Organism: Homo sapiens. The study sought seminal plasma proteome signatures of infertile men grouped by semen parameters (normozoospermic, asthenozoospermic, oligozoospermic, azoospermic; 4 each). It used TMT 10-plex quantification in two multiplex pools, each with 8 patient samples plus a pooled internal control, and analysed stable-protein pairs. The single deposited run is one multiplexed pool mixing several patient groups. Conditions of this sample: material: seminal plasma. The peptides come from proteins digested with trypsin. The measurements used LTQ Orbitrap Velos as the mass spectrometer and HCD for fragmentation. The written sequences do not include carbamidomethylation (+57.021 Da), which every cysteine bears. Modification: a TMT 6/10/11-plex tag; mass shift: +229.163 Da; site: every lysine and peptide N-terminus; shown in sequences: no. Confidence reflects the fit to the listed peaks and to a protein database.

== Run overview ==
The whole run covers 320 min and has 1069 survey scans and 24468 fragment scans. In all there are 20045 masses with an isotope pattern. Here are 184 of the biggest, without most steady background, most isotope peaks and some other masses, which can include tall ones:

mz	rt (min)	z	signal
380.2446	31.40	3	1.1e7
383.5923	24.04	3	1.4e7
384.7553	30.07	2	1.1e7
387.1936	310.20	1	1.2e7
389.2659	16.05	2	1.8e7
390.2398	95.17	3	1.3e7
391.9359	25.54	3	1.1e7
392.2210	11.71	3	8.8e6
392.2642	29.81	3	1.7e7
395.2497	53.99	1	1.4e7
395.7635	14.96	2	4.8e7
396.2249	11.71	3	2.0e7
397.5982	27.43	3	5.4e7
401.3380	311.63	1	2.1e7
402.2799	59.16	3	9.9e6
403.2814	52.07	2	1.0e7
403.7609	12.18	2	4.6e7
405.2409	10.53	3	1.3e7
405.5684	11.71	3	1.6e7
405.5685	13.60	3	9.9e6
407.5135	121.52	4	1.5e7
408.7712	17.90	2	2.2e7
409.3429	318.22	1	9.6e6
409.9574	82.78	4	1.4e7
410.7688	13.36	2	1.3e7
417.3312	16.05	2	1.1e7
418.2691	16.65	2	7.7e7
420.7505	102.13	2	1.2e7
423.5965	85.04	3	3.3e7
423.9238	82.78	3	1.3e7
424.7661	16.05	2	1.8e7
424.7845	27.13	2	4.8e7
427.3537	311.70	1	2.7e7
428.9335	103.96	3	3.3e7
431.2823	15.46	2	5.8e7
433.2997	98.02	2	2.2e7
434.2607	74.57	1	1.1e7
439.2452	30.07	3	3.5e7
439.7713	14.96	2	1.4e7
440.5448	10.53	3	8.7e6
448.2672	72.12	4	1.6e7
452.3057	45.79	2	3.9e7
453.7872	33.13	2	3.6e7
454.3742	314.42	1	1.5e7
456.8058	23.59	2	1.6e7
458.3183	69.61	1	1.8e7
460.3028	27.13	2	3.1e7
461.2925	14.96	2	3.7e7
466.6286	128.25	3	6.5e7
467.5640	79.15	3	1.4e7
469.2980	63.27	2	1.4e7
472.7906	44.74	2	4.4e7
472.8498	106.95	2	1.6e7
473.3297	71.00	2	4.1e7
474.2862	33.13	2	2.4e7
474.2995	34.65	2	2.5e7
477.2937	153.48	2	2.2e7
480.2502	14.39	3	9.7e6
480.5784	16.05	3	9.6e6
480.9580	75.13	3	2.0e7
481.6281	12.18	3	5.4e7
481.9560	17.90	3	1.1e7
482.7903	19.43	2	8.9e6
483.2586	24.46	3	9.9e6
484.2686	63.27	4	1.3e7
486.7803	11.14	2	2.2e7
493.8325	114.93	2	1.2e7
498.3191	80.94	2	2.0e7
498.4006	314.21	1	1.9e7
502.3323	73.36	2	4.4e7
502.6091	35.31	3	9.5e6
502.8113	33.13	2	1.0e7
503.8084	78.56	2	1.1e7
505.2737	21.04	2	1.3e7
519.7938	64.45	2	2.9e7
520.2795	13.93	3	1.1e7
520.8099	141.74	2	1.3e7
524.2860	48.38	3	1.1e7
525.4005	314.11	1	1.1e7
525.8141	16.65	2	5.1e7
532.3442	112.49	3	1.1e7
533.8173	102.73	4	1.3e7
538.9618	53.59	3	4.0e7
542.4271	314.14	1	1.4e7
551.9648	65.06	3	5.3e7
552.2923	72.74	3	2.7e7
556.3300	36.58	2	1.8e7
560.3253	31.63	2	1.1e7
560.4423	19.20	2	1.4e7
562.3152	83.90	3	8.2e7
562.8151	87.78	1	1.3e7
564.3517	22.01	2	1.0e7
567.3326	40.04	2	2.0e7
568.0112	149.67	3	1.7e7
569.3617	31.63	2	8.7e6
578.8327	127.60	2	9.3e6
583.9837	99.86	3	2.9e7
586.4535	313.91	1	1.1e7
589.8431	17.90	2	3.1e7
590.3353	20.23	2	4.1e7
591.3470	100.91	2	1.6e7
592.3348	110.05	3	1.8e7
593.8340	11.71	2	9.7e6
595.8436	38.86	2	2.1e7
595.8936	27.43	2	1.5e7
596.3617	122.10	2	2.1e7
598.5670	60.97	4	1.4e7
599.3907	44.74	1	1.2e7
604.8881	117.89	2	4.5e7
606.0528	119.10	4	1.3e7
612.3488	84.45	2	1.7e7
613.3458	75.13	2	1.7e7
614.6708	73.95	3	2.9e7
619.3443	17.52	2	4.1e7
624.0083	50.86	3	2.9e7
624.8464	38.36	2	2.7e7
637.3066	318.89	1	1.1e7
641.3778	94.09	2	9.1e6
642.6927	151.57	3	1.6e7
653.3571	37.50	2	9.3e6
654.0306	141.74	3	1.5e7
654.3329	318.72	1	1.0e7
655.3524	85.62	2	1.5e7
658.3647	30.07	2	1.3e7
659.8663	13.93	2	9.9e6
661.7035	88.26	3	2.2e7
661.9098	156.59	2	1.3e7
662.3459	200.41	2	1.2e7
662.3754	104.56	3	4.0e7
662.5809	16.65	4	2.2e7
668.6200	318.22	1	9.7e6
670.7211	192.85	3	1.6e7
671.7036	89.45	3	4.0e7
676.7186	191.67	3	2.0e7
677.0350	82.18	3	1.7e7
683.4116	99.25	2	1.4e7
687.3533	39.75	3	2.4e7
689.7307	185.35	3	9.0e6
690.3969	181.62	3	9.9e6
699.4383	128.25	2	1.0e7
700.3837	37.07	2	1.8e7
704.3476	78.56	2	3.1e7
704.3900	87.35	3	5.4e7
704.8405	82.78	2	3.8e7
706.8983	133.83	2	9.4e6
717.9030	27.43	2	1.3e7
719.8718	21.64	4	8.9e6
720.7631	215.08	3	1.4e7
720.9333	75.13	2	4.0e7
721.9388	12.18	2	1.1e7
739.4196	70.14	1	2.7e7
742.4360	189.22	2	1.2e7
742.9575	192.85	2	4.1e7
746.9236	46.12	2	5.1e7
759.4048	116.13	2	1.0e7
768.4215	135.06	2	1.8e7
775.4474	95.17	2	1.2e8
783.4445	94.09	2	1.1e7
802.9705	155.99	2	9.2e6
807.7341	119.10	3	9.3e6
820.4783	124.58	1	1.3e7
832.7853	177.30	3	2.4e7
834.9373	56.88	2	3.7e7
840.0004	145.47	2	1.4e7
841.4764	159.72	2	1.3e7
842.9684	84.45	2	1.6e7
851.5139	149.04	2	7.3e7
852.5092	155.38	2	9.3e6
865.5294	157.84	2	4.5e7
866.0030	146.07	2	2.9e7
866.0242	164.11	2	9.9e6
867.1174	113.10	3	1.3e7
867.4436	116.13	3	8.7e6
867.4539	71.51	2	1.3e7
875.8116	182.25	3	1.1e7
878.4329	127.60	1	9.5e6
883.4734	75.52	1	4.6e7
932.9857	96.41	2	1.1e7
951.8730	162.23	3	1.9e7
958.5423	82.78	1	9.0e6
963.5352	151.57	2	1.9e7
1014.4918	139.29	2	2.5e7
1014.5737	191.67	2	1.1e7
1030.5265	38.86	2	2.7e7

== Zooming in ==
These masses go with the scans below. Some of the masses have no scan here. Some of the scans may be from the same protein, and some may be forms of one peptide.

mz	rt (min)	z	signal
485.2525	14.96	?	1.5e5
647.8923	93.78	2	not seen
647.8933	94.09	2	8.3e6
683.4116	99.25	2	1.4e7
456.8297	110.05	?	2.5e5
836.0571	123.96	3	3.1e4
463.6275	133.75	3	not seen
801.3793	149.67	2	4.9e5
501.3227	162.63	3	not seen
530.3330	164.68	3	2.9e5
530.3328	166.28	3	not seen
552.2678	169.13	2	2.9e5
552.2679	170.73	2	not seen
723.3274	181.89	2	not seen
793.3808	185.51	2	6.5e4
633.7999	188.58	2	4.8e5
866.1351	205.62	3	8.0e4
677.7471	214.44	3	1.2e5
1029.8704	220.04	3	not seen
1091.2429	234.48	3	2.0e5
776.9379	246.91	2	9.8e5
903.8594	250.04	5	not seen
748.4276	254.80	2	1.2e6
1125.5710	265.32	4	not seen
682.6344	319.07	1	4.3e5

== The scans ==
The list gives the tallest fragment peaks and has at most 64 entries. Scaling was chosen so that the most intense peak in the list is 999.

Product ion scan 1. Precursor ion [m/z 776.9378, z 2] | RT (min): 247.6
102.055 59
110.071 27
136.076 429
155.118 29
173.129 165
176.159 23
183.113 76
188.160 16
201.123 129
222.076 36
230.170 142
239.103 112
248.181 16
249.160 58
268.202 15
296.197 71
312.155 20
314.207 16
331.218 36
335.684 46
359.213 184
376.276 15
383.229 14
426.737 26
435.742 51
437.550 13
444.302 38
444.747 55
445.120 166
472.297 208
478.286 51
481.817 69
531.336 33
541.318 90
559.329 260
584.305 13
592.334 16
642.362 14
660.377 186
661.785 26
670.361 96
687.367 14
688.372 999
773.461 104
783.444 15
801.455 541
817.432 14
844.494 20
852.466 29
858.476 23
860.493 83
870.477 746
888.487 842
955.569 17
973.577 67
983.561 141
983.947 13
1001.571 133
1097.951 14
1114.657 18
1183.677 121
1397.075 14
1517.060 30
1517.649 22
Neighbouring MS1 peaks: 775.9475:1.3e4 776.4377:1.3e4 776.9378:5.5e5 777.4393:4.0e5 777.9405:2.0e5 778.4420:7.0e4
Candidates, best first:
- ELSELSLLSLYG 0.99
From: Prostatic acid phosphatase (ACP3, P15309)
Fragment ions: 239.103 y(2) | 359.213 b(1) | 472.297 b(2) | 559.329 b(3) | 688.372 b(4) | 801.455 b(5) | 888.487 b(6) | 1001.571 b(7) | 1114.657 b(8) | 541.318 b(3)-H2O | 670.361 b(4)-H2O | 783.444 b(5)-H2O | 870.477 b(6)-H2O | 983.561 b(7)-H2O | 1183.677 b(9)-H2O | 331.218 a(1) | 444.302 a(2) | 531.336 a(3) | 660.377 a(4) | 773.461 a(5) | 860.493 a(6) | 973.577 a(7) | 173.129 internal LS-CO | 183.113 internal LS-H2O | 201.123 internal LS | 296.197 internal LSL-H2O | 314.207 internal LSL | 102.055 imm. E | 136.076 imm. Y | 230.170 whole tag

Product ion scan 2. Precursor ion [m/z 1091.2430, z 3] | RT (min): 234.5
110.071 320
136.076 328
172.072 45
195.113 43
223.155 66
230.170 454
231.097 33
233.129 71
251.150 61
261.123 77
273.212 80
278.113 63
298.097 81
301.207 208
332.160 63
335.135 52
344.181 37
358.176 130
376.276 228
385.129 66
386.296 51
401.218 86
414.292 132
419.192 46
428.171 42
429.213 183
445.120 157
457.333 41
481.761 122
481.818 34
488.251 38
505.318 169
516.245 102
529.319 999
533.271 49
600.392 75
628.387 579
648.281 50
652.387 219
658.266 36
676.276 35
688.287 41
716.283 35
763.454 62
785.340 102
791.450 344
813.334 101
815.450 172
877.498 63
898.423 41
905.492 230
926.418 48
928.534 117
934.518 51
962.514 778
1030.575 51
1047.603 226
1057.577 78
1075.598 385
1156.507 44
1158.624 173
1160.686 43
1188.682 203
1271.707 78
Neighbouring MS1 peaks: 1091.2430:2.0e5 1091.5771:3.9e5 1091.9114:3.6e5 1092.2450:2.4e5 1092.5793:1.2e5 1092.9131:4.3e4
Candidates, best first:
- ALDVYNGLLPPYASCHLTELYFEK 0.99
From: Prostatic acid phosphatase (ACP3, P15309)
Fragment ions: 376.276 y(1) | 505.318 y(2) | 652.387 y(3) | 815.450 y(4) | 928.534 y(5) | 1057.577 y(6) | 1158.624 y(7) | 1271.707 y(8) | 301.207 b(1) | 414.292 b(2) | 529.319 b(3) | 628.387 b(4) | 791.450 b(5) | 905.492 b(6) | 962.514 b(7) | 1075.598 b(8) | 1188.682 b(9) | 273.212 a(1) | 386.296 a(2) | 600.392 a(4) | 763.454 a(5) | 877.498 a(6) | 934.518 a(7) | 1047.603 a(8) | 1160.686 a(9) | 172.072 internal NG | 195.113 internal PP | 223.155 internal HL-CO | 231.097 internal TE | 233.129 internal PY-CO | 251.150 internal HL | 261.123 internal PY | 278.113 internal YN | 298.097 internal CH | 332.160 internal PYA | 335.135 internal YNG | 344.181 internal LTE | 358.176 internal PPY | 385.129 internal SCH | 419.192 internal PYAS | 429.213 internal PPYA | 516.245 internal PPYAS | 676.276 internal PPYASC | 716.283 internal PYASCH | 110.071 imm. H | 136.076 imm. Y | 230.170 whole tag

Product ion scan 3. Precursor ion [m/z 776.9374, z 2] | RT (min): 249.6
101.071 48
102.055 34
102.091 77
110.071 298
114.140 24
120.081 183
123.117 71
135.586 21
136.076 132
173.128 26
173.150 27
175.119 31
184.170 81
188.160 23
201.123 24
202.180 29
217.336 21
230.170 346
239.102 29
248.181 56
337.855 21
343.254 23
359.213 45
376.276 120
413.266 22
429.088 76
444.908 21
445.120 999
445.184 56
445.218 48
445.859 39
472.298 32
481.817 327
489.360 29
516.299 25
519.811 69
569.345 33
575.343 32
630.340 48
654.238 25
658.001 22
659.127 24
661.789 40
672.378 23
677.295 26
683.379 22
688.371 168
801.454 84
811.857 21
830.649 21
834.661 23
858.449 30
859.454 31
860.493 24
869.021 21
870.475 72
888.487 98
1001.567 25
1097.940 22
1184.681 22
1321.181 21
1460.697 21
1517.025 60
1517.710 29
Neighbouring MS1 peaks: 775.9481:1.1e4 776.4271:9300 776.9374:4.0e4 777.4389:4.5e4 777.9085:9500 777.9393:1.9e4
The same precursor as scan 1, but 2 min later. The peaks in common include that scan's b(1), b(2), b(4), b(5), b(6), b(7) and y(2).
Candidates, best first:
- ELSELSLLSLYG 0.90
From: Prostatic acid phosphatase (ACP3, P15309)
Fragment ions: 239.102 y(2) | 359.213 b(1) | 472.298 b(2) | 688.371 b(4) | 801.454 b(5) | 888.487 b(6) | 1001.567 b(7) | 870.475 b(6)-H2O | 860.493 a(6) | 102.055 imm. E | 136.076 imm. Y | 230.170 whole tag

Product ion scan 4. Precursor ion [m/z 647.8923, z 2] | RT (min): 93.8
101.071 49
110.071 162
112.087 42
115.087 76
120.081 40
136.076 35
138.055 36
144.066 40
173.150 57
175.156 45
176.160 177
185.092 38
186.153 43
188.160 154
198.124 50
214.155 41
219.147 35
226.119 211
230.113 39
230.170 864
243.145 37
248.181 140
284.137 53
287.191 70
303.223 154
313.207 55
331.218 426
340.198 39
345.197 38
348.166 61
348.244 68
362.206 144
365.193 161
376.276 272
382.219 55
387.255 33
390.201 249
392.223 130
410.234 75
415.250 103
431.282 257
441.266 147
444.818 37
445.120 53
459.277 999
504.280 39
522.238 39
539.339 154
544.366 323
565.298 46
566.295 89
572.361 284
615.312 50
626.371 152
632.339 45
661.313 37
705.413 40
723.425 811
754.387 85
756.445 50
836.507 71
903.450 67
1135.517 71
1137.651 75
Candidates, best first:
- TQIPSYK 0.99
From: Prostatic acid phosphatase (ACP3, P15309)
Fragment ions: 376.276 y(1) | 539.339 y(2) | 626.371 y(3) | 723.425 y(4) | 836.507 y(5) | 331.218 b(1) | 459.277 b(2) | 572.361 b(3) | 756.445 b(5) | 705.413 y(4)-H2O | 441.266 b(2)-H2O | 303.223 a(1) | 431.282 a(2) | 544.366 a(3) | 185.092 internal PS | 101.071 imm. Q | 136.076 imm. Y | 230.170 whole tag

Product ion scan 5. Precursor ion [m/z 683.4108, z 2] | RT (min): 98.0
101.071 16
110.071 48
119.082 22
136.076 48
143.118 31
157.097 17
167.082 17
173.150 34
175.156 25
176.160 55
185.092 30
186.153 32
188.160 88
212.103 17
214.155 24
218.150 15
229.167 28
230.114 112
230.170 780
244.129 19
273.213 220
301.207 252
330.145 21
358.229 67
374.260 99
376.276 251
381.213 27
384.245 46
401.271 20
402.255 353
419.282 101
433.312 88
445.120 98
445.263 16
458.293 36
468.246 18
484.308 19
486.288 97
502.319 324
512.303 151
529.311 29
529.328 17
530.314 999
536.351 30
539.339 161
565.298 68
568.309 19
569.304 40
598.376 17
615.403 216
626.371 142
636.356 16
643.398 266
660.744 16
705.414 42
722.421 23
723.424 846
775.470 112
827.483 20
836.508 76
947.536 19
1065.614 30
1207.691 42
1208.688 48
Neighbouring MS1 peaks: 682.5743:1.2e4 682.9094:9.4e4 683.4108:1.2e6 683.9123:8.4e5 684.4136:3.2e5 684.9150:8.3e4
Compared with scan 4, the neutral mass is about 71.04 Da heavier. The peaks in common include scan 4's y(1), y(2), y(3), y(4) and y(5). Moved by the same mass: that scan's b(1) to 402.255 (b(2) here), b(2) to 530.314 (b(3) here), b(3) to 643.398 (b(4) here), b(5) to 827.483 (b(6) here).
Candidates, best first:
- ATQIPSYK 0.99
From: Prostatic acid phosphatase (ACP3, P15309)
Fragment ions: 376.276 y(1) | 539.339 y(2) | 626.371 y(3) | 723.424 y(4) | 836.508 y(5) | 1065.614 y(7) | 301.207 b(1) | 402.255 b(2) | 530.314 b(3) | 643.398 b(4) | 827.483 b(6) | 705.414 y(4)-H2O | 947.536 y(6)-NH3 | 384.245 b(2)-H2O | 512.303 b(3)-H2O | 273.213 a(1) | 374.260 a(2) | 502.319 a(3) | 615.403 a(4) | 157.097 internal PS-CO | 167.082 internal PS-H2O | 185.092 internal PS | 212.103 internal TQ-H2O | 230.114 internal TQ | 101.071 imm. Q | 136.076 imm. Y | 230.170 whole tag

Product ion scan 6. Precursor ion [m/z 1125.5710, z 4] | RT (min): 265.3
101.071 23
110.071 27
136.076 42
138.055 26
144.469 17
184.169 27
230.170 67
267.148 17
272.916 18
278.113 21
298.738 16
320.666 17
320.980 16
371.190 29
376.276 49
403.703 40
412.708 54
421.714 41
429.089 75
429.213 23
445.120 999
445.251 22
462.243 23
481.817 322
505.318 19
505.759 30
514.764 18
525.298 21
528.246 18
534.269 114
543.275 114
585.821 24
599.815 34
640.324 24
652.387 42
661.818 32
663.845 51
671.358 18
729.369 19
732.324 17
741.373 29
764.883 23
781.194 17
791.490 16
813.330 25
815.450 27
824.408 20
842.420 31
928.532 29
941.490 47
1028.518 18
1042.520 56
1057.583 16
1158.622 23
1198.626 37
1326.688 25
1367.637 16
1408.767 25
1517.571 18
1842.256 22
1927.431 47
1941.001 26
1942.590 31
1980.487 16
Compared with scan 2, the neutral mass is about 1227.55 Da heavier. Shared peaks include that scan's y(1), y(2), y(3), y(4), y(5), y(6) and y(7).
Candidates, best first:
- SAHDTTVSGLQMALDVYNGLLPPYASCHLTELYFEK 0.99
From: Prostatic acid phosphatase (ACP3, P15309)
Fragment ions: 376.276 y(1) | 505.318 y(2) | 652.387 y(3) | 815.450 y(4) | 928.532 y(5) | 1057.583 y(6) | 1158.622 y(7) | 1408.767 y(9) | 1042.520 y(15)^2 | 525.298 b(3) | 640.324 b(4) | 320.666 b(4)^2 | 741.373 b(5) | 371.190 b(5)^2 | 842.420 b(6) | 421.714 b(6)^2 | 941.490 b(7) | 1028.518 b(8) | 514.764 b(8)^2 | 543.275 b(9)^2 | 1198.626 b(10) | 599.815 b(10)^2 | 1326.688 b(11) | 663.845 b(11)^2 | 729.369 b(12)^2 | 764.883 b(13)^2 | 824.408 b(6)-H2O | 412.708 b(6)-H2O^2 | 462.243 b(7)-H2O^2 | 505.759 b(8)-H2O^2 | 534.269 b(9)-H2O^2 | 429.213 internal PPYA | 101.071 imm. Q | 110.071 imm. H | 136.076 imm. Y | 230.170 whole tag

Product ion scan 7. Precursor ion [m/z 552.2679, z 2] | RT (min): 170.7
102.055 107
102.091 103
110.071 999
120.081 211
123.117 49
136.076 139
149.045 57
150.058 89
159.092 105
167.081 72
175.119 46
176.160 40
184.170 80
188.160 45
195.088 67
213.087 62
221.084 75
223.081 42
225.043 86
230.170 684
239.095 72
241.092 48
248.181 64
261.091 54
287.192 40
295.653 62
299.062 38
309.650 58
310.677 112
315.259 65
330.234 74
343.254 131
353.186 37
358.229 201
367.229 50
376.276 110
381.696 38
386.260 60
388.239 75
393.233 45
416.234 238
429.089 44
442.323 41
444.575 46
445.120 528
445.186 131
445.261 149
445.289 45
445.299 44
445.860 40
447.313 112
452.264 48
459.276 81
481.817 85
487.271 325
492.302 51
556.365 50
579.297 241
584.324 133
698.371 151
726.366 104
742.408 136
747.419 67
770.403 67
Candidates, best first:
- GEYFVEM 0.35
From: Prostatic acid phosphatase (ACP3, P15309), if the peptide is right
Fragment ions: 150.058 y(1) | 287.192 b(1) | 416.234 b(2) | 579.297 b(3) | 726.366 b(4) | 261.091 y(2)-H2O | 388.239 a(2) | 698.371 a(4) | 102.055 imm. E | 120.081 imm. F | 136.076 imm. Y | 230.170 whole tag

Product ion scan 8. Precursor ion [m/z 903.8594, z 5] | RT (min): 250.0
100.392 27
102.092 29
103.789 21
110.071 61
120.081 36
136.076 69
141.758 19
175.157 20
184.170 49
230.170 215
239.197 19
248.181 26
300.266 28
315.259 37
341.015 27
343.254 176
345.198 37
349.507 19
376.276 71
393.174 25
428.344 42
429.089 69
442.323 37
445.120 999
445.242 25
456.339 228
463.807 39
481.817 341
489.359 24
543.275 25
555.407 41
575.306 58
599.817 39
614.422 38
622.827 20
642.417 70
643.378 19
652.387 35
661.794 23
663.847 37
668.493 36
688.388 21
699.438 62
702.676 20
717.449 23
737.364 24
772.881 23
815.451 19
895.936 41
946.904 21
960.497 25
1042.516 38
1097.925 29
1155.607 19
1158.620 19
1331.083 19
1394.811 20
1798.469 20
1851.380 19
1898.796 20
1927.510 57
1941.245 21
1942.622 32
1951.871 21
Against scan 6, this peptide measures about 16.01 Da heavier. Recurring here: that scan's b(9)^2, b(10)^2, b(11)^2, y(1), y(3), y(4), y(7) and y(15)^2. Shifted by that mass, divided by the ion's charge: that scan's b(12)^2 to 737.364, b(13)^2 to 772.881.
Candidates, best first:
- SAHDTTVSGLQM[Oxidation]ALDVYNGLLPPYASCHLTELYFEK 0.90
From: Prostatic acid phosphatase (ACP3, P15309)
Fragment ions: 376.276 y(1) | 652.387 y(3) | 815.451 y(4) | 1158.620 y(7) | 1042.516 y(15)^2 | 1155.607 y(17)^2 | 543.275 b(9)^2 | 599.817 b(10)^2 | 663.847 b(11)^2 | 737.364 b(12)^2 | 772.881 b(13)^2 | 110.071 imm. H | 120.081 imm. F | 136.076 imm. Y | 230.170 whole tag

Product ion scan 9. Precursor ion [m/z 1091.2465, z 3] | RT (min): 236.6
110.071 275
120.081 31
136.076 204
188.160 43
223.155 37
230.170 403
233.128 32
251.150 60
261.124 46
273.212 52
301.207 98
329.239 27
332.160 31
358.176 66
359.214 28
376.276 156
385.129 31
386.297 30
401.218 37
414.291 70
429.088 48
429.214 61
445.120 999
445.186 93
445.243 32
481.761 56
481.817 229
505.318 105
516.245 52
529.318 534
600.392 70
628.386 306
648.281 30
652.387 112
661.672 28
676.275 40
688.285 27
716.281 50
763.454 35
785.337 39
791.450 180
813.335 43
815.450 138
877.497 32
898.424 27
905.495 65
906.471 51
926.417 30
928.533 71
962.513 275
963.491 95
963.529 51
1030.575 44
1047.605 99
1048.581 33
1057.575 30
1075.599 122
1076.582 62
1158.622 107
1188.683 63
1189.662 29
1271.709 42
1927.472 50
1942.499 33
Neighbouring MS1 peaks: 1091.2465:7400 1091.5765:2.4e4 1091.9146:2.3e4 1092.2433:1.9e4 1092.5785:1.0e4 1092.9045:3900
The same precursor as scan 2, but 2 min later. The peaks in common include scan 2's y(1), y(2), y(3), y(4), y(5), y(6), y(7) and y(8).
Candidates, best first:
- ALDVYNGLLPPYASCHLTELYFEK 0.99
From: Prostatic acid phosphatase (ACP3, P15309)
Fragment ions: 376.276 y(1) | 505.318 y(2) | 652.387 y(3) | 815.450 y(4) | 928.533 y(5) | 1057.575 y(6) | 1158.622 y(7) | 1271.709 y(8) | 301.207 b(1) | 414.291 b(2) | 529.318 b(3) | 628.386 b(4) | 791.450 b(5) | 905.495 b(6) | 962.513 b(7) | 1075.599 b(8) | 1188.683 b(9) | 273.212 a(1) | 386.297 a(2) | 600.392 a(4) | 763.454 a(5) | 877.497 a(6) | 1047.605 a(8) | 223.155 internal HL-CO | 233.128 internal PY-CO | 251.150 internal HL | 261.124 internal PY | 332.160 internal PYA | 358.176 internal PPY | 385.129 internal SCH | 429.214 internal PPYA | 516.245 internal PPYAS | 676.275 internal PPYASC | 716.281 internal PYASCH | 110.071 imm. H | 120.081 imm. F | 136.076 imm. Y | 230.170 whole tag

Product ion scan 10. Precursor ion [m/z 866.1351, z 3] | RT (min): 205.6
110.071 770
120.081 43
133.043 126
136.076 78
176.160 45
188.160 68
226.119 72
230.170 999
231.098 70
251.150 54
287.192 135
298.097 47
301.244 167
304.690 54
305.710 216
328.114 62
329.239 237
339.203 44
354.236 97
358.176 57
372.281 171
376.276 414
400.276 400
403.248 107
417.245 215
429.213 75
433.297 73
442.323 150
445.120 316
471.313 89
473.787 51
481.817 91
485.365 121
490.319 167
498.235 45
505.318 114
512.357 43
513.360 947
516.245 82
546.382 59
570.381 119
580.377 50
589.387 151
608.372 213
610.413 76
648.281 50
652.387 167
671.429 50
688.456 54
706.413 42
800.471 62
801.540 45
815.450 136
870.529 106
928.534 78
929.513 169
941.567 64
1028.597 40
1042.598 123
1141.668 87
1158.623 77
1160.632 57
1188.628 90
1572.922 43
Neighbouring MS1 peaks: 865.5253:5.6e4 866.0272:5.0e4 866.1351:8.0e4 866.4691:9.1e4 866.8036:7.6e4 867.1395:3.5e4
Compared with scan 2, the neutral mass is about 675.32 Da lighter. Shared peaks include that scan's y(1), y(2), y(3), y(4), y(5) and y(7). Shifted by that mass: that scan's b(7) to 287.192 (b(1) here), b(8) to 400.276 (b(2) here), b(9) to 513.360 (b(3) here).
Candidates, best first:
- GLLPPYASCHLTELYFEK 0.99
From: Prostatic acid phosphatase (ACP3, P15309)
Fragment ions: 376.276 y(1) | 505.318 y(2) | 652.387 y(3) | 815.450 y(4) | 928.534 y(5) | 1158.623 y(7) | 287.192 b(1) | 400.276 b(2) | 513.360 b(3) | 610.413 b(4) | 870.529 b(6) | 941.567 b(7) | 1028.597 b(8) | 1188.628 b(9) | 372.281 a(2) | 485.365 a(3) | 1160.632 a(9) | 231.098 internal TE | 251.150 internal HL | 298.097 internal CH | 358.176 internal PPY | 429.213 internal PPYA | 516.245 internal PPYAS | 110.071 imm. H | 120.081 imm. F | 133.043 imm. C(cam) | 136.076 imm. Y | 230.170 whole tag

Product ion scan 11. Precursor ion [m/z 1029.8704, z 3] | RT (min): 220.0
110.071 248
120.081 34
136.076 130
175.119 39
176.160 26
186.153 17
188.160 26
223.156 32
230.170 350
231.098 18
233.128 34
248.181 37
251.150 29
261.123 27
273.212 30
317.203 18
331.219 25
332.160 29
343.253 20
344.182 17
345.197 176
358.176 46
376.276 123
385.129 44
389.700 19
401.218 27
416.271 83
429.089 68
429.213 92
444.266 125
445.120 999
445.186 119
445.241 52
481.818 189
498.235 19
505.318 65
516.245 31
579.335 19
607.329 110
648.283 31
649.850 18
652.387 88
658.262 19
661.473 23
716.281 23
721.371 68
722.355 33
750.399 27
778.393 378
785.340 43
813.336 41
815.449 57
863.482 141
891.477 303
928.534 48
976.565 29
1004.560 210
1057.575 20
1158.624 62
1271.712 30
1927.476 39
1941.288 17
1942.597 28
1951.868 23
Compared with scan 2, this peptide measures about 184.12 Da lighter. The peaks in common include scan 2's y(1), y(2), y(3), y(4), y(5), y(6), y(7) and y(8). Moved by the same mass: that scan's b(3) to 345.197 (b(1) here), b(4) to 444.266 (b(2) here), b(5) to 607.329 (b(3) here), b(6) to 721.371 (b(4) here), b(7) to 778.393 (b(5) here).
Candidates, best first:
- DVYNGLLPPYASCHLTELYFEK 0.99
From: Prostatic acid phosphatase (ACP3, P15309)
Fragment ions: 376.276 y(1) | 505.318 y(2) | 652.387 y(3) | 815.449 y(4) | 928.534 y(5) | 1057.575 y(6) | 1158.624 y(7) | 1271.712 y(8) | 345.197 b(1) | 444.266 b(2) | 607.329 b(3) | 721.371 b(4) | 778.393 b(5) | 891.477 b(6) | 1004.560 b(7) | 317.203 a(1) | 416.271 a(2) | 579.335 a(3) | 750.399 a(5) | 863.482 a(6) | 976.565 a(7) | 223.156 internal HL-CO | 231.098 internal TE | 233.128 internal PY-CO | 251.150 internal HL | 261.123 internal PY | 332.160 internal PYA | 344.182 internal LTE | 358.176 internal PPY | 385.129 internal SCH | 429.213 internal PPYA | 516.245 internal PPYAS | 716.281 internal PYASCH | 110.071 imm. H | 120.081 imm. F | 136.076 imm. Y | 230.170 whole tag

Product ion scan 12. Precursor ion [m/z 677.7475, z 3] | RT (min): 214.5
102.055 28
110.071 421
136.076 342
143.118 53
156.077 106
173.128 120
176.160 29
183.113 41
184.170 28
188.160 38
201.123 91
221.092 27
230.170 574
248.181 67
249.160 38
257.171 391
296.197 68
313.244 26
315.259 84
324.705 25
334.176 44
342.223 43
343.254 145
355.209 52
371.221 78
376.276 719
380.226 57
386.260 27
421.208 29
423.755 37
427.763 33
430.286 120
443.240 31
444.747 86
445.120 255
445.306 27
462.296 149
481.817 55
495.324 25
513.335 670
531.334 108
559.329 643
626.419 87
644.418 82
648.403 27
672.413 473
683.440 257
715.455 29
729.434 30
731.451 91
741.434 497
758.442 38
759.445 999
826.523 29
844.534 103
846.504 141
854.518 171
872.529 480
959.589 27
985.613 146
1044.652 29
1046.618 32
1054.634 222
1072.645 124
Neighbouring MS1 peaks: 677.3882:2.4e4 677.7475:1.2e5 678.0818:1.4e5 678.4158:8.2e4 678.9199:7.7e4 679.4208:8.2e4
Candidates, best first:
- LSELSLLSLYGIHK 0.99
From: Prostatic acid phosphatase (ACP3, P15309)
Fragment ions: 376.276 y(1) | 513.335 y(2) | 257.171 y(2)^2 | 626.419 y(3) | 683.440 y(4) | 342.223 y(4)^2 | 846.504 y(5) | 423.755 y(5)^2 | 959.589 y(6) | 1046.618 y(7) | 343.254 b(1) | 430.286 b(2) | 559.329 b(3) | 672.413 b(4) | 759.445 b(5) | 872.529 b(6) | 985.613 b(7) | 1072.645 b(8) | 495.324 y(2)-H2O | 741.434 b(5)-H2O | 854.518 b(6)-H2O | 1054.634 b(8)-H2O | 315.259 a(1) | 531.334 a(3) | 644.418 a(4) | 731.451 a(5) | 844.534 a(6) | 1044.652 a(8) | 173.128 internal LS-CO | 183.113 internal LS-H2O | 201.123 internal LS | 221.092 internal YG | 334.176 internal LYG | 421.208 internal SLYG | 102.055 imm. E | 110.071 imm. H | 136.076 imm. Y | 230.170 whole tag

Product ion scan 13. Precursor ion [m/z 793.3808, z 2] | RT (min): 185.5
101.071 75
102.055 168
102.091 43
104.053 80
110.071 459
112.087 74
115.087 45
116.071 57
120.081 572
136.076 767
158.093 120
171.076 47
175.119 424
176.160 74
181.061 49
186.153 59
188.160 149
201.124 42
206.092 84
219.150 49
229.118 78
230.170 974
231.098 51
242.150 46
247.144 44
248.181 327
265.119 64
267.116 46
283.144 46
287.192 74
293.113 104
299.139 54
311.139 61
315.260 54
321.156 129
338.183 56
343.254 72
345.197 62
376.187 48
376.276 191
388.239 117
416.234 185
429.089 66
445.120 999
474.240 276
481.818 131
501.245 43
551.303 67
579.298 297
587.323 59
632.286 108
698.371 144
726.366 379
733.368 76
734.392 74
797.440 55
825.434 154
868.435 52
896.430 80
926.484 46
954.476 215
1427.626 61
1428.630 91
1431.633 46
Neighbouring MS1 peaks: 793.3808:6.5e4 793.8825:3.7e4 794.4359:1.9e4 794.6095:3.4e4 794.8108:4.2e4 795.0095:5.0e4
Candidates, best first:
- GEYFVEMYYR 0.99
From: Prostatic acid phosphatase (ACP3, P15309)
Fragment ions: 175.119 y(1) | 338.183 y(2) | 501.245 y(3) | 632.286 y(4) | 287.192 b(1) | 416.234 b(2) | 579.298 b(3) | 726.366 b(4) | 825.434 b(5) | 954.476 b(6) | 158.093 y(1)-NH3 | 321.156 y(2)-NH3 | 388.239 a(2) | 551.303 a(3) | 698.371 a(4) | 797.440 a(5) | 926.484 a(6) | 376.187 internal FVE | 102.055 imm. E | 104.053 imm. M | 112.087 imm. R-NH3 | 120.081 imm. F | 136.076 imm. Y | 230.170 whole tag

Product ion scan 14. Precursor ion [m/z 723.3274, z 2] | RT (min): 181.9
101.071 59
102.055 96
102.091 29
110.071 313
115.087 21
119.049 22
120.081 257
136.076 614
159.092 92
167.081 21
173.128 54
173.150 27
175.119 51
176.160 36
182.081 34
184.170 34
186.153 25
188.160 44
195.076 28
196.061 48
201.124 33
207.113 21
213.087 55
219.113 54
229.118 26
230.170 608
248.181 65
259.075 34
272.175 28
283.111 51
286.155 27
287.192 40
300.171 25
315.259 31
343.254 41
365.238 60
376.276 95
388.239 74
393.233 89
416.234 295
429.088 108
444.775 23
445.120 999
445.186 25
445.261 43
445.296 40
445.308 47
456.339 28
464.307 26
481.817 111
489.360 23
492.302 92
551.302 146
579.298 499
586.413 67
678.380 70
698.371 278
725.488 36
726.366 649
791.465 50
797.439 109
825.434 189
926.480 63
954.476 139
Against scan 13, the neutral mass is about 140.11 Da lighter. Recurring here: scan 13's b(1), b(2), b(3), b(4), b(5) and b(6).
Candidates, best first:
- GEYFVEM[Oxidation]YY 0.99
From: Prostatic acid phosphatase (ACP3, P15309)
Fragment ions: 182.081 y(1) | 287.192 b(1) | 416.234 b(2) | 579.298 b(3) | 726.366 b(4) | 825.434 b(5) | 954.476 b(6) | 388.239 a(2) | 551.302 a(3) | 698.371 a(4) | 797.439 a(5) | 926.480 a(6) | 102.055 imm. E | 120.081 imm. F | 136.076 imm. Y | 230.170 whole tag

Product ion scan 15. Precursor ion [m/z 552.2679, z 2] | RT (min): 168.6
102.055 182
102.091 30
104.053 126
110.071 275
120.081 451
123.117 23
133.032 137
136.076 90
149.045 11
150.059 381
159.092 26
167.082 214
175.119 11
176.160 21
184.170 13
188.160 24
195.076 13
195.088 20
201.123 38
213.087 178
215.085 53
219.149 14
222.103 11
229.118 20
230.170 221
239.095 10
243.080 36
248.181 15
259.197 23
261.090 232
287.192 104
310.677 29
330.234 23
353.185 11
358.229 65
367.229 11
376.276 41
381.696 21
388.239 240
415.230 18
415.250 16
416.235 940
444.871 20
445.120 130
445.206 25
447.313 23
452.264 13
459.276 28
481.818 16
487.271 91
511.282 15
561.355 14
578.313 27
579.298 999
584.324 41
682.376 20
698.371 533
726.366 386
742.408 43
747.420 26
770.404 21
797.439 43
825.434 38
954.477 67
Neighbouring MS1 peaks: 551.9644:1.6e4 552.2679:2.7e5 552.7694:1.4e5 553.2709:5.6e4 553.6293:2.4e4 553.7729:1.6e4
Relative to scan 13, this peptide measures about 482.23 Da lighter. The peaks in common include that scan's b(1), b(2), b(3), b(4), b(5) and b(6). Shifted by that mass: that scan's y(4) to 150.059 (y(1) here).
Candidates, best first:
- GEYFVEM 0.95
From: Prostatic acid phosphatase (ACP3, P15309)
Fragment ions: 150.059 y(1) | 287.192 b(1) | 416.235 b(2) | 579.298 b(3) | 726.366 b(4) | 825.434 b(5) | 954.477 b(6) | 261.090 y(2)-H2O | 259.197 a(1) | 388.239 a(2) | 698.371 a(4) | 797.439 a(5) | 201.123 internal VE-CO | 229.118 internal VE | 102.055 imm. E | 104.053 imm. M | 120.081 imm. F | 136.076 imm. Y | 230.170 whole tag

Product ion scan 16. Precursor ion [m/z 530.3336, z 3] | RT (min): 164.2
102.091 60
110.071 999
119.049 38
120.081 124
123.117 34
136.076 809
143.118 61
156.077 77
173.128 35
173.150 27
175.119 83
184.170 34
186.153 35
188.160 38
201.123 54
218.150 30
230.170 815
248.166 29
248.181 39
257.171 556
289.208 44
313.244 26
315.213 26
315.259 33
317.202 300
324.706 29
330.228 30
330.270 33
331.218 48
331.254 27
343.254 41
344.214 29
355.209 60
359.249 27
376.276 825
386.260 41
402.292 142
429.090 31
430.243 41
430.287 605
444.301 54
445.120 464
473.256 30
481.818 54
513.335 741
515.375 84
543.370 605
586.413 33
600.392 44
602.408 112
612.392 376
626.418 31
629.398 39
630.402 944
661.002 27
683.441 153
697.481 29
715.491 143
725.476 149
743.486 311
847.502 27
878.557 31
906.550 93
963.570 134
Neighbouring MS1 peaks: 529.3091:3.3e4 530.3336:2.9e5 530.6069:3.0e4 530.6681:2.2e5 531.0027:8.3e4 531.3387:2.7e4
Against scan 12, the neutral mass is about 442.24 Da lighter. Shared peaks include that scan's y(1), y(2), y(2)^2, y(3) and y(4). Shifted by that mass: that scan's b(5) to 317.202 (b(1) here), b(6) to 430.287 (b(2) here), b(7) to 543.370 (b(3) here), b(8) to 630.402 (b(4) here).
Candidates, best first:
- SLLSLYGIHK 0.99
From: Prostatic acid phosphatase (ACP3, P15309)
Fragment ions: 376.276 y(1) | 513.335 y(2) | 257.171 y(2)^2 | 626.418 y(3) | 683.441 y(4) | 317.202 b(1) | 430.287 b(2) | 543.370 b(3) | 630.402 b(4) | 743.486 b(5) | 906.550 b(6) | 963.570 b(7) | 359.249 y(1)-NH3 | 612.392 b(4)-H2O | 725.476 b(5)-H2O | 289.208 a(1) | 402.292 a(2) | 515.375 a(3) | 602.408 a(4) | 715.491 a(5) | 878.557 a(6) | 173.128 internal LS-CO | 201.123 internal LS | 110.071 imm. H | 136.076 imm. Y | 230.170 whole tag

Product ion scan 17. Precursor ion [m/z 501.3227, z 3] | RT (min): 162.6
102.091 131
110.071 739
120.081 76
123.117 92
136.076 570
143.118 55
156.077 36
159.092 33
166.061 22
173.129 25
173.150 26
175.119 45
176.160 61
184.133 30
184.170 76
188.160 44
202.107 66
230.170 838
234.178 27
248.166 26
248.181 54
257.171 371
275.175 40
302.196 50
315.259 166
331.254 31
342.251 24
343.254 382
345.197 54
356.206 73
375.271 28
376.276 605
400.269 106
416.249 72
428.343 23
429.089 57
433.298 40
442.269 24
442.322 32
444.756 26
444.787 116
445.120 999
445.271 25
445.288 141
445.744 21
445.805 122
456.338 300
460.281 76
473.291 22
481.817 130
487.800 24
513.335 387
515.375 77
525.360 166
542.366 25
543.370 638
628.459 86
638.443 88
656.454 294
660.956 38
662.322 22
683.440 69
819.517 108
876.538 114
Compared with scan 16, this peptide measures about 87.03 Da lighter. The peaks in common include that scan's y(1), y(2), y(2)^2 and y(4). Moved by the same mass: scan 16's b(2) to 343.254 (b(1) here), b(3) to 456.338 (b(2) here), b(4) to 543.370 (b(3) here), b(5) to 656.454 (b(4) here), b(6) to 819.517 (b(5) here).
Candidates, best first:
- LLSLYGIHK 0.99
From: Prostatic acid phosphatase (ACP3, P15309)
Fragment ions: 376.276 y(1) | 513.335 y(2) | 257.171 y(2)^2 | 683.440 y(4) | 343.254 b(1) | 456.338 b(2) | 543.370 b(3) | 656.454 b(4) | 819.517 b(5) | 876.538 b(6) | 525.360 b(3)-H2O | 638.443 b(4)-H2O | 315.259 a(1) | 428.343 a(2) | 515.375 a(3) | 628.459 a(4) | 110.071 imm. H | 136.076 imm. Y | 230.170 whole tag

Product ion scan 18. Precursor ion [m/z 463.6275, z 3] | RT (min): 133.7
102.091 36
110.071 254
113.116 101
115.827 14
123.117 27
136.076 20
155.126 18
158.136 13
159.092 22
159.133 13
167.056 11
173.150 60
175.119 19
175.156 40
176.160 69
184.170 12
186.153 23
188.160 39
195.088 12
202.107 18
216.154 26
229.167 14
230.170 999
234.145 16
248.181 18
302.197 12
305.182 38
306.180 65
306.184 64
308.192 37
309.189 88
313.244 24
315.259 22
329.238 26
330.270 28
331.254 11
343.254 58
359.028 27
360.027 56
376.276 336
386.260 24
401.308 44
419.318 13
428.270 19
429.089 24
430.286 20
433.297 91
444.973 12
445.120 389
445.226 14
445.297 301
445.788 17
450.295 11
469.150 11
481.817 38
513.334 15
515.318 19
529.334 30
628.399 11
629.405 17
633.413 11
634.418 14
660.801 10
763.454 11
Against scan 17, the neutral mass is about 113.09 Da lighter. Shared peaks include that scan's b(1), y(1) and y(2). Moved by the same mass: scan 17's b(3) to 430.286 (b(2) here), b(6) to 763.454 (b(5) here).
Candidates, best first:
- LSLYGIHK 0.65
From: Prostatic acid phosphatase (ACP3, P15309), if the peptide is right
Fragment ions: 376.276 y(1) | 513.334 y(2) | 343.254 b(1) | 430.286 b(2) | 763.454 b(5) | 315.259 a(1) | 110.071 imm. H | 136.076 imm. Y | 230.170 whole tag

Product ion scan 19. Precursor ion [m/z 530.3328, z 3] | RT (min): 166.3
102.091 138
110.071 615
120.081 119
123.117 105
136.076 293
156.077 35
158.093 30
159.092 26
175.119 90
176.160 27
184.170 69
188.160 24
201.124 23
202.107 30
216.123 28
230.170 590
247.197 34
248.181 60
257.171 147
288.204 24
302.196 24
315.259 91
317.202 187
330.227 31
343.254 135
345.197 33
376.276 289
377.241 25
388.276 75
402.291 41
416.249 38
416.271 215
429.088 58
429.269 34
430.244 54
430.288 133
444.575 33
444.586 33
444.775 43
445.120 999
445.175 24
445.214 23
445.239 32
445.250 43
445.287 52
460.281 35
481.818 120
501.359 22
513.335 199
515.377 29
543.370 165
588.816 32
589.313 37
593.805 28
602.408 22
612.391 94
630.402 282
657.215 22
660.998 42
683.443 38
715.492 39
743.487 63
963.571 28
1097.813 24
Same precursor as scan 16, but 2 min later. The peaks in common include that scan's b(3), b(4), b(5), b(7), y(1), y(2), y(2)^2 and y(4).
Candidates, best first:
- SLLSLYGIHK 0.99
From: Prostatic acid phosphatase (ACP3, P15309)
Fragment ions: 376.276 y(1) | 513.335 y(2) | 257.171 y(2)^2 | 683.443 y(4) | 317.202 b(1) | 430.288 b(2) | 543.370 b(3) | 630.402 b(4) | 743.487 b(5) | 963.571 b(7) | 612.391 b(4)-H2O | 402.291 a(2) | 515.377 a(3) | 602.408 a(4) | 715.492 a(5) | 110.071 imm. H | 136.076 imm. Y | 230.170 whole tag

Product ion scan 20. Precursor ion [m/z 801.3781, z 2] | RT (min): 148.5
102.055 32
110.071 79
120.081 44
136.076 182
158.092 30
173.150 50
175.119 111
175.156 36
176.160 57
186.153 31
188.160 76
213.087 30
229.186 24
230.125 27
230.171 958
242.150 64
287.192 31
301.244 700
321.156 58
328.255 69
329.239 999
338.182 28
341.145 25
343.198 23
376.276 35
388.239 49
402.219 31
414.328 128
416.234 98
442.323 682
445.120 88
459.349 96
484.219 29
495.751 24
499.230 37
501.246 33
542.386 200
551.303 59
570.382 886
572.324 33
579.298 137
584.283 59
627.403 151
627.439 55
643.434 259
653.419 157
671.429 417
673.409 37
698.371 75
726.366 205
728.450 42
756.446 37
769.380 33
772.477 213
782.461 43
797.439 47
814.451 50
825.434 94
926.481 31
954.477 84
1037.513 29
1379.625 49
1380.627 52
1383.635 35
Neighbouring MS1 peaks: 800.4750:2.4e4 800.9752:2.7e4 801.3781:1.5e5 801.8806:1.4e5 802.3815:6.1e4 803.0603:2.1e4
Compared with scan 13, the neutral mass is about 15.99 Da heavier. Shared peaks include scan 13's b(2), b(3), b(4), b(5), b(6), y(1), y(2) and y(3).
Candidates, best first:
- GEYFVEM[Oxidation]YYR 0.90
From: Prostatic acid phosphatase (ACP3, P15309)
Fragment ions: 175.119 y(1) | 338.182 y(2) | 501.246 y(3) | 287.192 b(1) | 416.234 b(2) | 579.298 b(3) | 726.366 b(4) | 825.434 b(5) | 954.477 b(6) | 158.092 y(1)-NH3 | 321.156 y(2)-NH3 | 484.219 y(3)-NH3 | 584.283 y(4)-CH4SO | 1037.513 b(7)-CH4SO | 388.239 a(2) | 551.303 a(3) | 698.371 a(4) | 797.439 a(5) | 926.481 a(6) | 769.380 prec-CH4SO^2 | 102.055 imm. E | 120.081 imm. F | 136.076 imm. Y | 230.171 whole tag

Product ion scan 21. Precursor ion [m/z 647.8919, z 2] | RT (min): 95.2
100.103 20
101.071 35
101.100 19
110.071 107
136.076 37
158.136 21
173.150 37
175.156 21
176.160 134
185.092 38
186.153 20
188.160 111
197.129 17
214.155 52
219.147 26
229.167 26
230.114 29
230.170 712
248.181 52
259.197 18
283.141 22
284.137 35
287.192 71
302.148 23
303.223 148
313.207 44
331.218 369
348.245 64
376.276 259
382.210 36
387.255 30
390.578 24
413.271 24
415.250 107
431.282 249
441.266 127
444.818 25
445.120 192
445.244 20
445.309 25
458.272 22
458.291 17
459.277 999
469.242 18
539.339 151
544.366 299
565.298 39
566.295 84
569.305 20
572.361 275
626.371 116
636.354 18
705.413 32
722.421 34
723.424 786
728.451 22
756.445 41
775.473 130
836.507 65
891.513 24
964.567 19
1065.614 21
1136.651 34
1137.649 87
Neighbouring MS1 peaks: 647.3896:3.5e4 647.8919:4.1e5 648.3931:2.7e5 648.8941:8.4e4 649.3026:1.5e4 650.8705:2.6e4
Same precursor as scan 4. The peaks in common include scan 4's b(2), b(3), b(5), y(1), y(2), y(3), y(4) and y(5).
Candidates, best first:
- TQIPSYK 0.99
From: Prostatic acid phosphatase (ACP3, P15309)
Fragment ions: 376.276 y(1) | 539.339 y(2) | 626.371 y(3) | 723.424 y(4) | 836.507 y(5) | 964.567 y(6) | 331.218 b(1) | 459.277 b(2) | 572.361 b(3) | 756.445 b(5) | 705.413 y(4)-H2O | 441.266 b(2)-H2O | 303.223 a(1) | 431.282 a(2) | 544.366 a(3) | 728.451 a(5) | 185.092 internal PS | 101.071 imm. Q | 136.076 imm. Y | 230.170 whole tag

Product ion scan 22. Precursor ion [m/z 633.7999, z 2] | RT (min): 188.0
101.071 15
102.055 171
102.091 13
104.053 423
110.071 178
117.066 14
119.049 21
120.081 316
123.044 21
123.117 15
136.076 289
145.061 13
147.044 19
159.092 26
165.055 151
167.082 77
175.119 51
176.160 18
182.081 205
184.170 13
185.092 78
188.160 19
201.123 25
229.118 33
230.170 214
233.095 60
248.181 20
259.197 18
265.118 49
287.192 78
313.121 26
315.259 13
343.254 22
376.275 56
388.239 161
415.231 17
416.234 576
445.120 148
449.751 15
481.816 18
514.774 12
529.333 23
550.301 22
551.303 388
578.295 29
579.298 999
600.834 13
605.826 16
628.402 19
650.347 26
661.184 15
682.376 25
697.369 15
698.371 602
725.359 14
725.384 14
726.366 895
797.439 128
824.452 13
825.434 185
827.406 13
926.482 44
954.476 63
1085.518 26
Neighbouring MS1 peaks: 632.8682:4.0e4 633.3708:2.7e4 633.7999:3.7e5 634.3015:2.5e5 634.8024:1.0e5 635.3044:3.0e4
Relative to scan 15, the neutral mass is about 163.06 Da heavier. Recurring here: scan 15's b(1), b(2), b(3), b(4), b(5) and b(6). Shifted by that mass: that scan's y(1) to 313.121 (y(2) here).
Candidates, best first:
- GEYFVEMY 0.99
From: Prostatic acid phosphatase (ACP3, P15309)
Fragment ions: 182.081 y(1) | 313.121 y(2) | 287.192 b(1) | 416.234 b(2) | 579.298 b(3) | 726.366 b(4) | 825.434 b(5) | 954.476 b(6) | 1085.518 b(7) | 259.197 a(1) | 388.239 a(2) | 551.303 a(3) | 698.371 a(4) | 797.439 a(5) | 926.482 a(6) | 201.123 internal VE-CO | 229.118 internal VE | 102.055 imm. E | 104.053 imm. M | 120.081 imm. F | 136.076 imm. Y | 230.170 whole tag

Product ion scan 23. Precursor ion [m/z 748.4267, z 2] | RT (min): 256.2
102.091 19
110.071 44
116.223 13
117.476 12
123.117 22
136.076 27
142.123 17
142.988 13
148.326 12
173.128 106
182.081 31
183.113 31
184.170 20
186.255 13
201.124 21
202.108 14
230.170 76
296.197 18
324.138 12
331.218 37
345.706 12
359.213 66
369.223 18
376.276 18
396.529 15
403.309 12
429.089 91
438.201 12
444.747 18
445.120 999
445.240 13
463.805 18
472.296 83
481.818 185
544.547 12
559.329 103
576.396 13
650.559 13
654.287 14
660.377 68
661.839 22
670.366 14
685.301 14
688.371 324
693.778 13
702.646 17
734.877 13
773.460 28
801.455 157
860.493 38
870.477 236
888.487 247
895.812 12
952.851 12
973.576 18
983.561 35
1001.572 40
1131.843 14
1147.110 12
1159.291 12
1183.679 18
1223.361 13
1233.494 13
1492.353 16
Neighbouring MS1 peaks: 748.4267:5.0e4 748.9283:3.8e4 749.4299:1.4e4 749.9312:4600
Relative to scan 3, the neutral mass is about 57.02 Da lighter. The peaks in common include that scan's b(1), b(2), b(4), b(5), b(6) and b(7). Shifted by that mass: that scan's y(2) to 182.081 (y(1) here).
Candidates, best first:
- ELSELSLLSLY 0.99
From: Prostatic acid phosphatase (ACP3, P15309)
Fragment ions: 182.081 y(1) | 359.213 b(1) | 472.296 b(2) | 559.329 b(3) | 688.371 b(4) | 801.455 b(5) | 888.487 b(6) | 1001.572 b(7) | 670.366 b(4)-H2O | 870.477 b(6)-H2O | 983.561 b(7)-H2O | 1183.679 b(9)-H2O | 331.218 a(1) | 660.377 a(4) | 773.460 a(5) | 860.493 a(6) | 973.576 a(7) | 136.076 imm. Y | 230.170 whole tag

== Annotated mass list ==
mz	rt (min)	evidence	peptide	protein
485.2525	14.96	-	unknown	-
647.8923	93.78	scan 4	TQIPSYK	ACP3
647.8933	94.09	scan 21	TQIPSYK	ACP3
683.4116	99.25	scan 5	ATQIPSYK	ACP3
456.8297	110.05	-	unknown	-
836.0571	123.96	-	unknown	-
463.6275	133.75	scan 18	LSLYGIHK (uncertain)	ACP3, if the peptide is right
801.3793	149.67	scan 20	GEYFVEM[Oxidation]YYR	ACP3
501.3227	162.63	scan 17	LLSLYGIHK	ACP3
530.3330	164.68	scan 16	SLLSLYGIHK	ACP3
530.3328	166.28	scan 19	SLLSLYGIHK	ACP3
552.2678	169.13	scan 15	GEYFVEM	ACP3
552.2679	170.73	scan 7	GEYFVEM (only a guess)	ACP3, if the peptide is right
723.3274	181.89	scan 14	GEYFVEM[Oxidation]YY	ACP3
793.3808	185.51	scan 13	GEYFVEMYYR	ACP3
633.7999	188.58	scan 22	GEYFVEMY	ACP3
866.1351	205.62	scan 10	GLLPPYASCHLTELYFEK	ACP3
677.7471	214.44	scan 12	LSELSLLSLYGIHK	ACP3
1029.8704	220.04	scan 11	DVYNGLLPPYASCHLTELYFEK	ACP3
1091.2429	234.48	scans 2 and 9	ALDVYNGLLPPYASCHLTELYFEK	ACP3
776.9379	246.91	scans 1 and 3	ELSELSLLSLYG	ACP3
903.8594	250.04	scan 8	SAHDTTVSGLQM[Oxidation]ALDVYNGLLPPYASCHLTELYFEK	ACP3
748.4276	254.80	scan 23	ELSELSLLSLY	ACP3
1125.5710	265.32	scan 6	SAHDTTVSGLQMALDVYNGLLPPYASCHLTELYFEK	ACP3
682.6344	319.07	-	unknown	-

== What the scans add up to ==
- Scans 1, 2, 3, 4, 5, 6, 8, 9, 10, 11, 12, 13, 14, 15, 16, 17, 19, 20, 21, 22 and 23: 15 peptides of Prostatic acid phosphatase (ACP3, P15309). These scans cover residues 237-251, 274-281 and 287-332 of its 386 residues. Scans 7 and 18 may belong here too.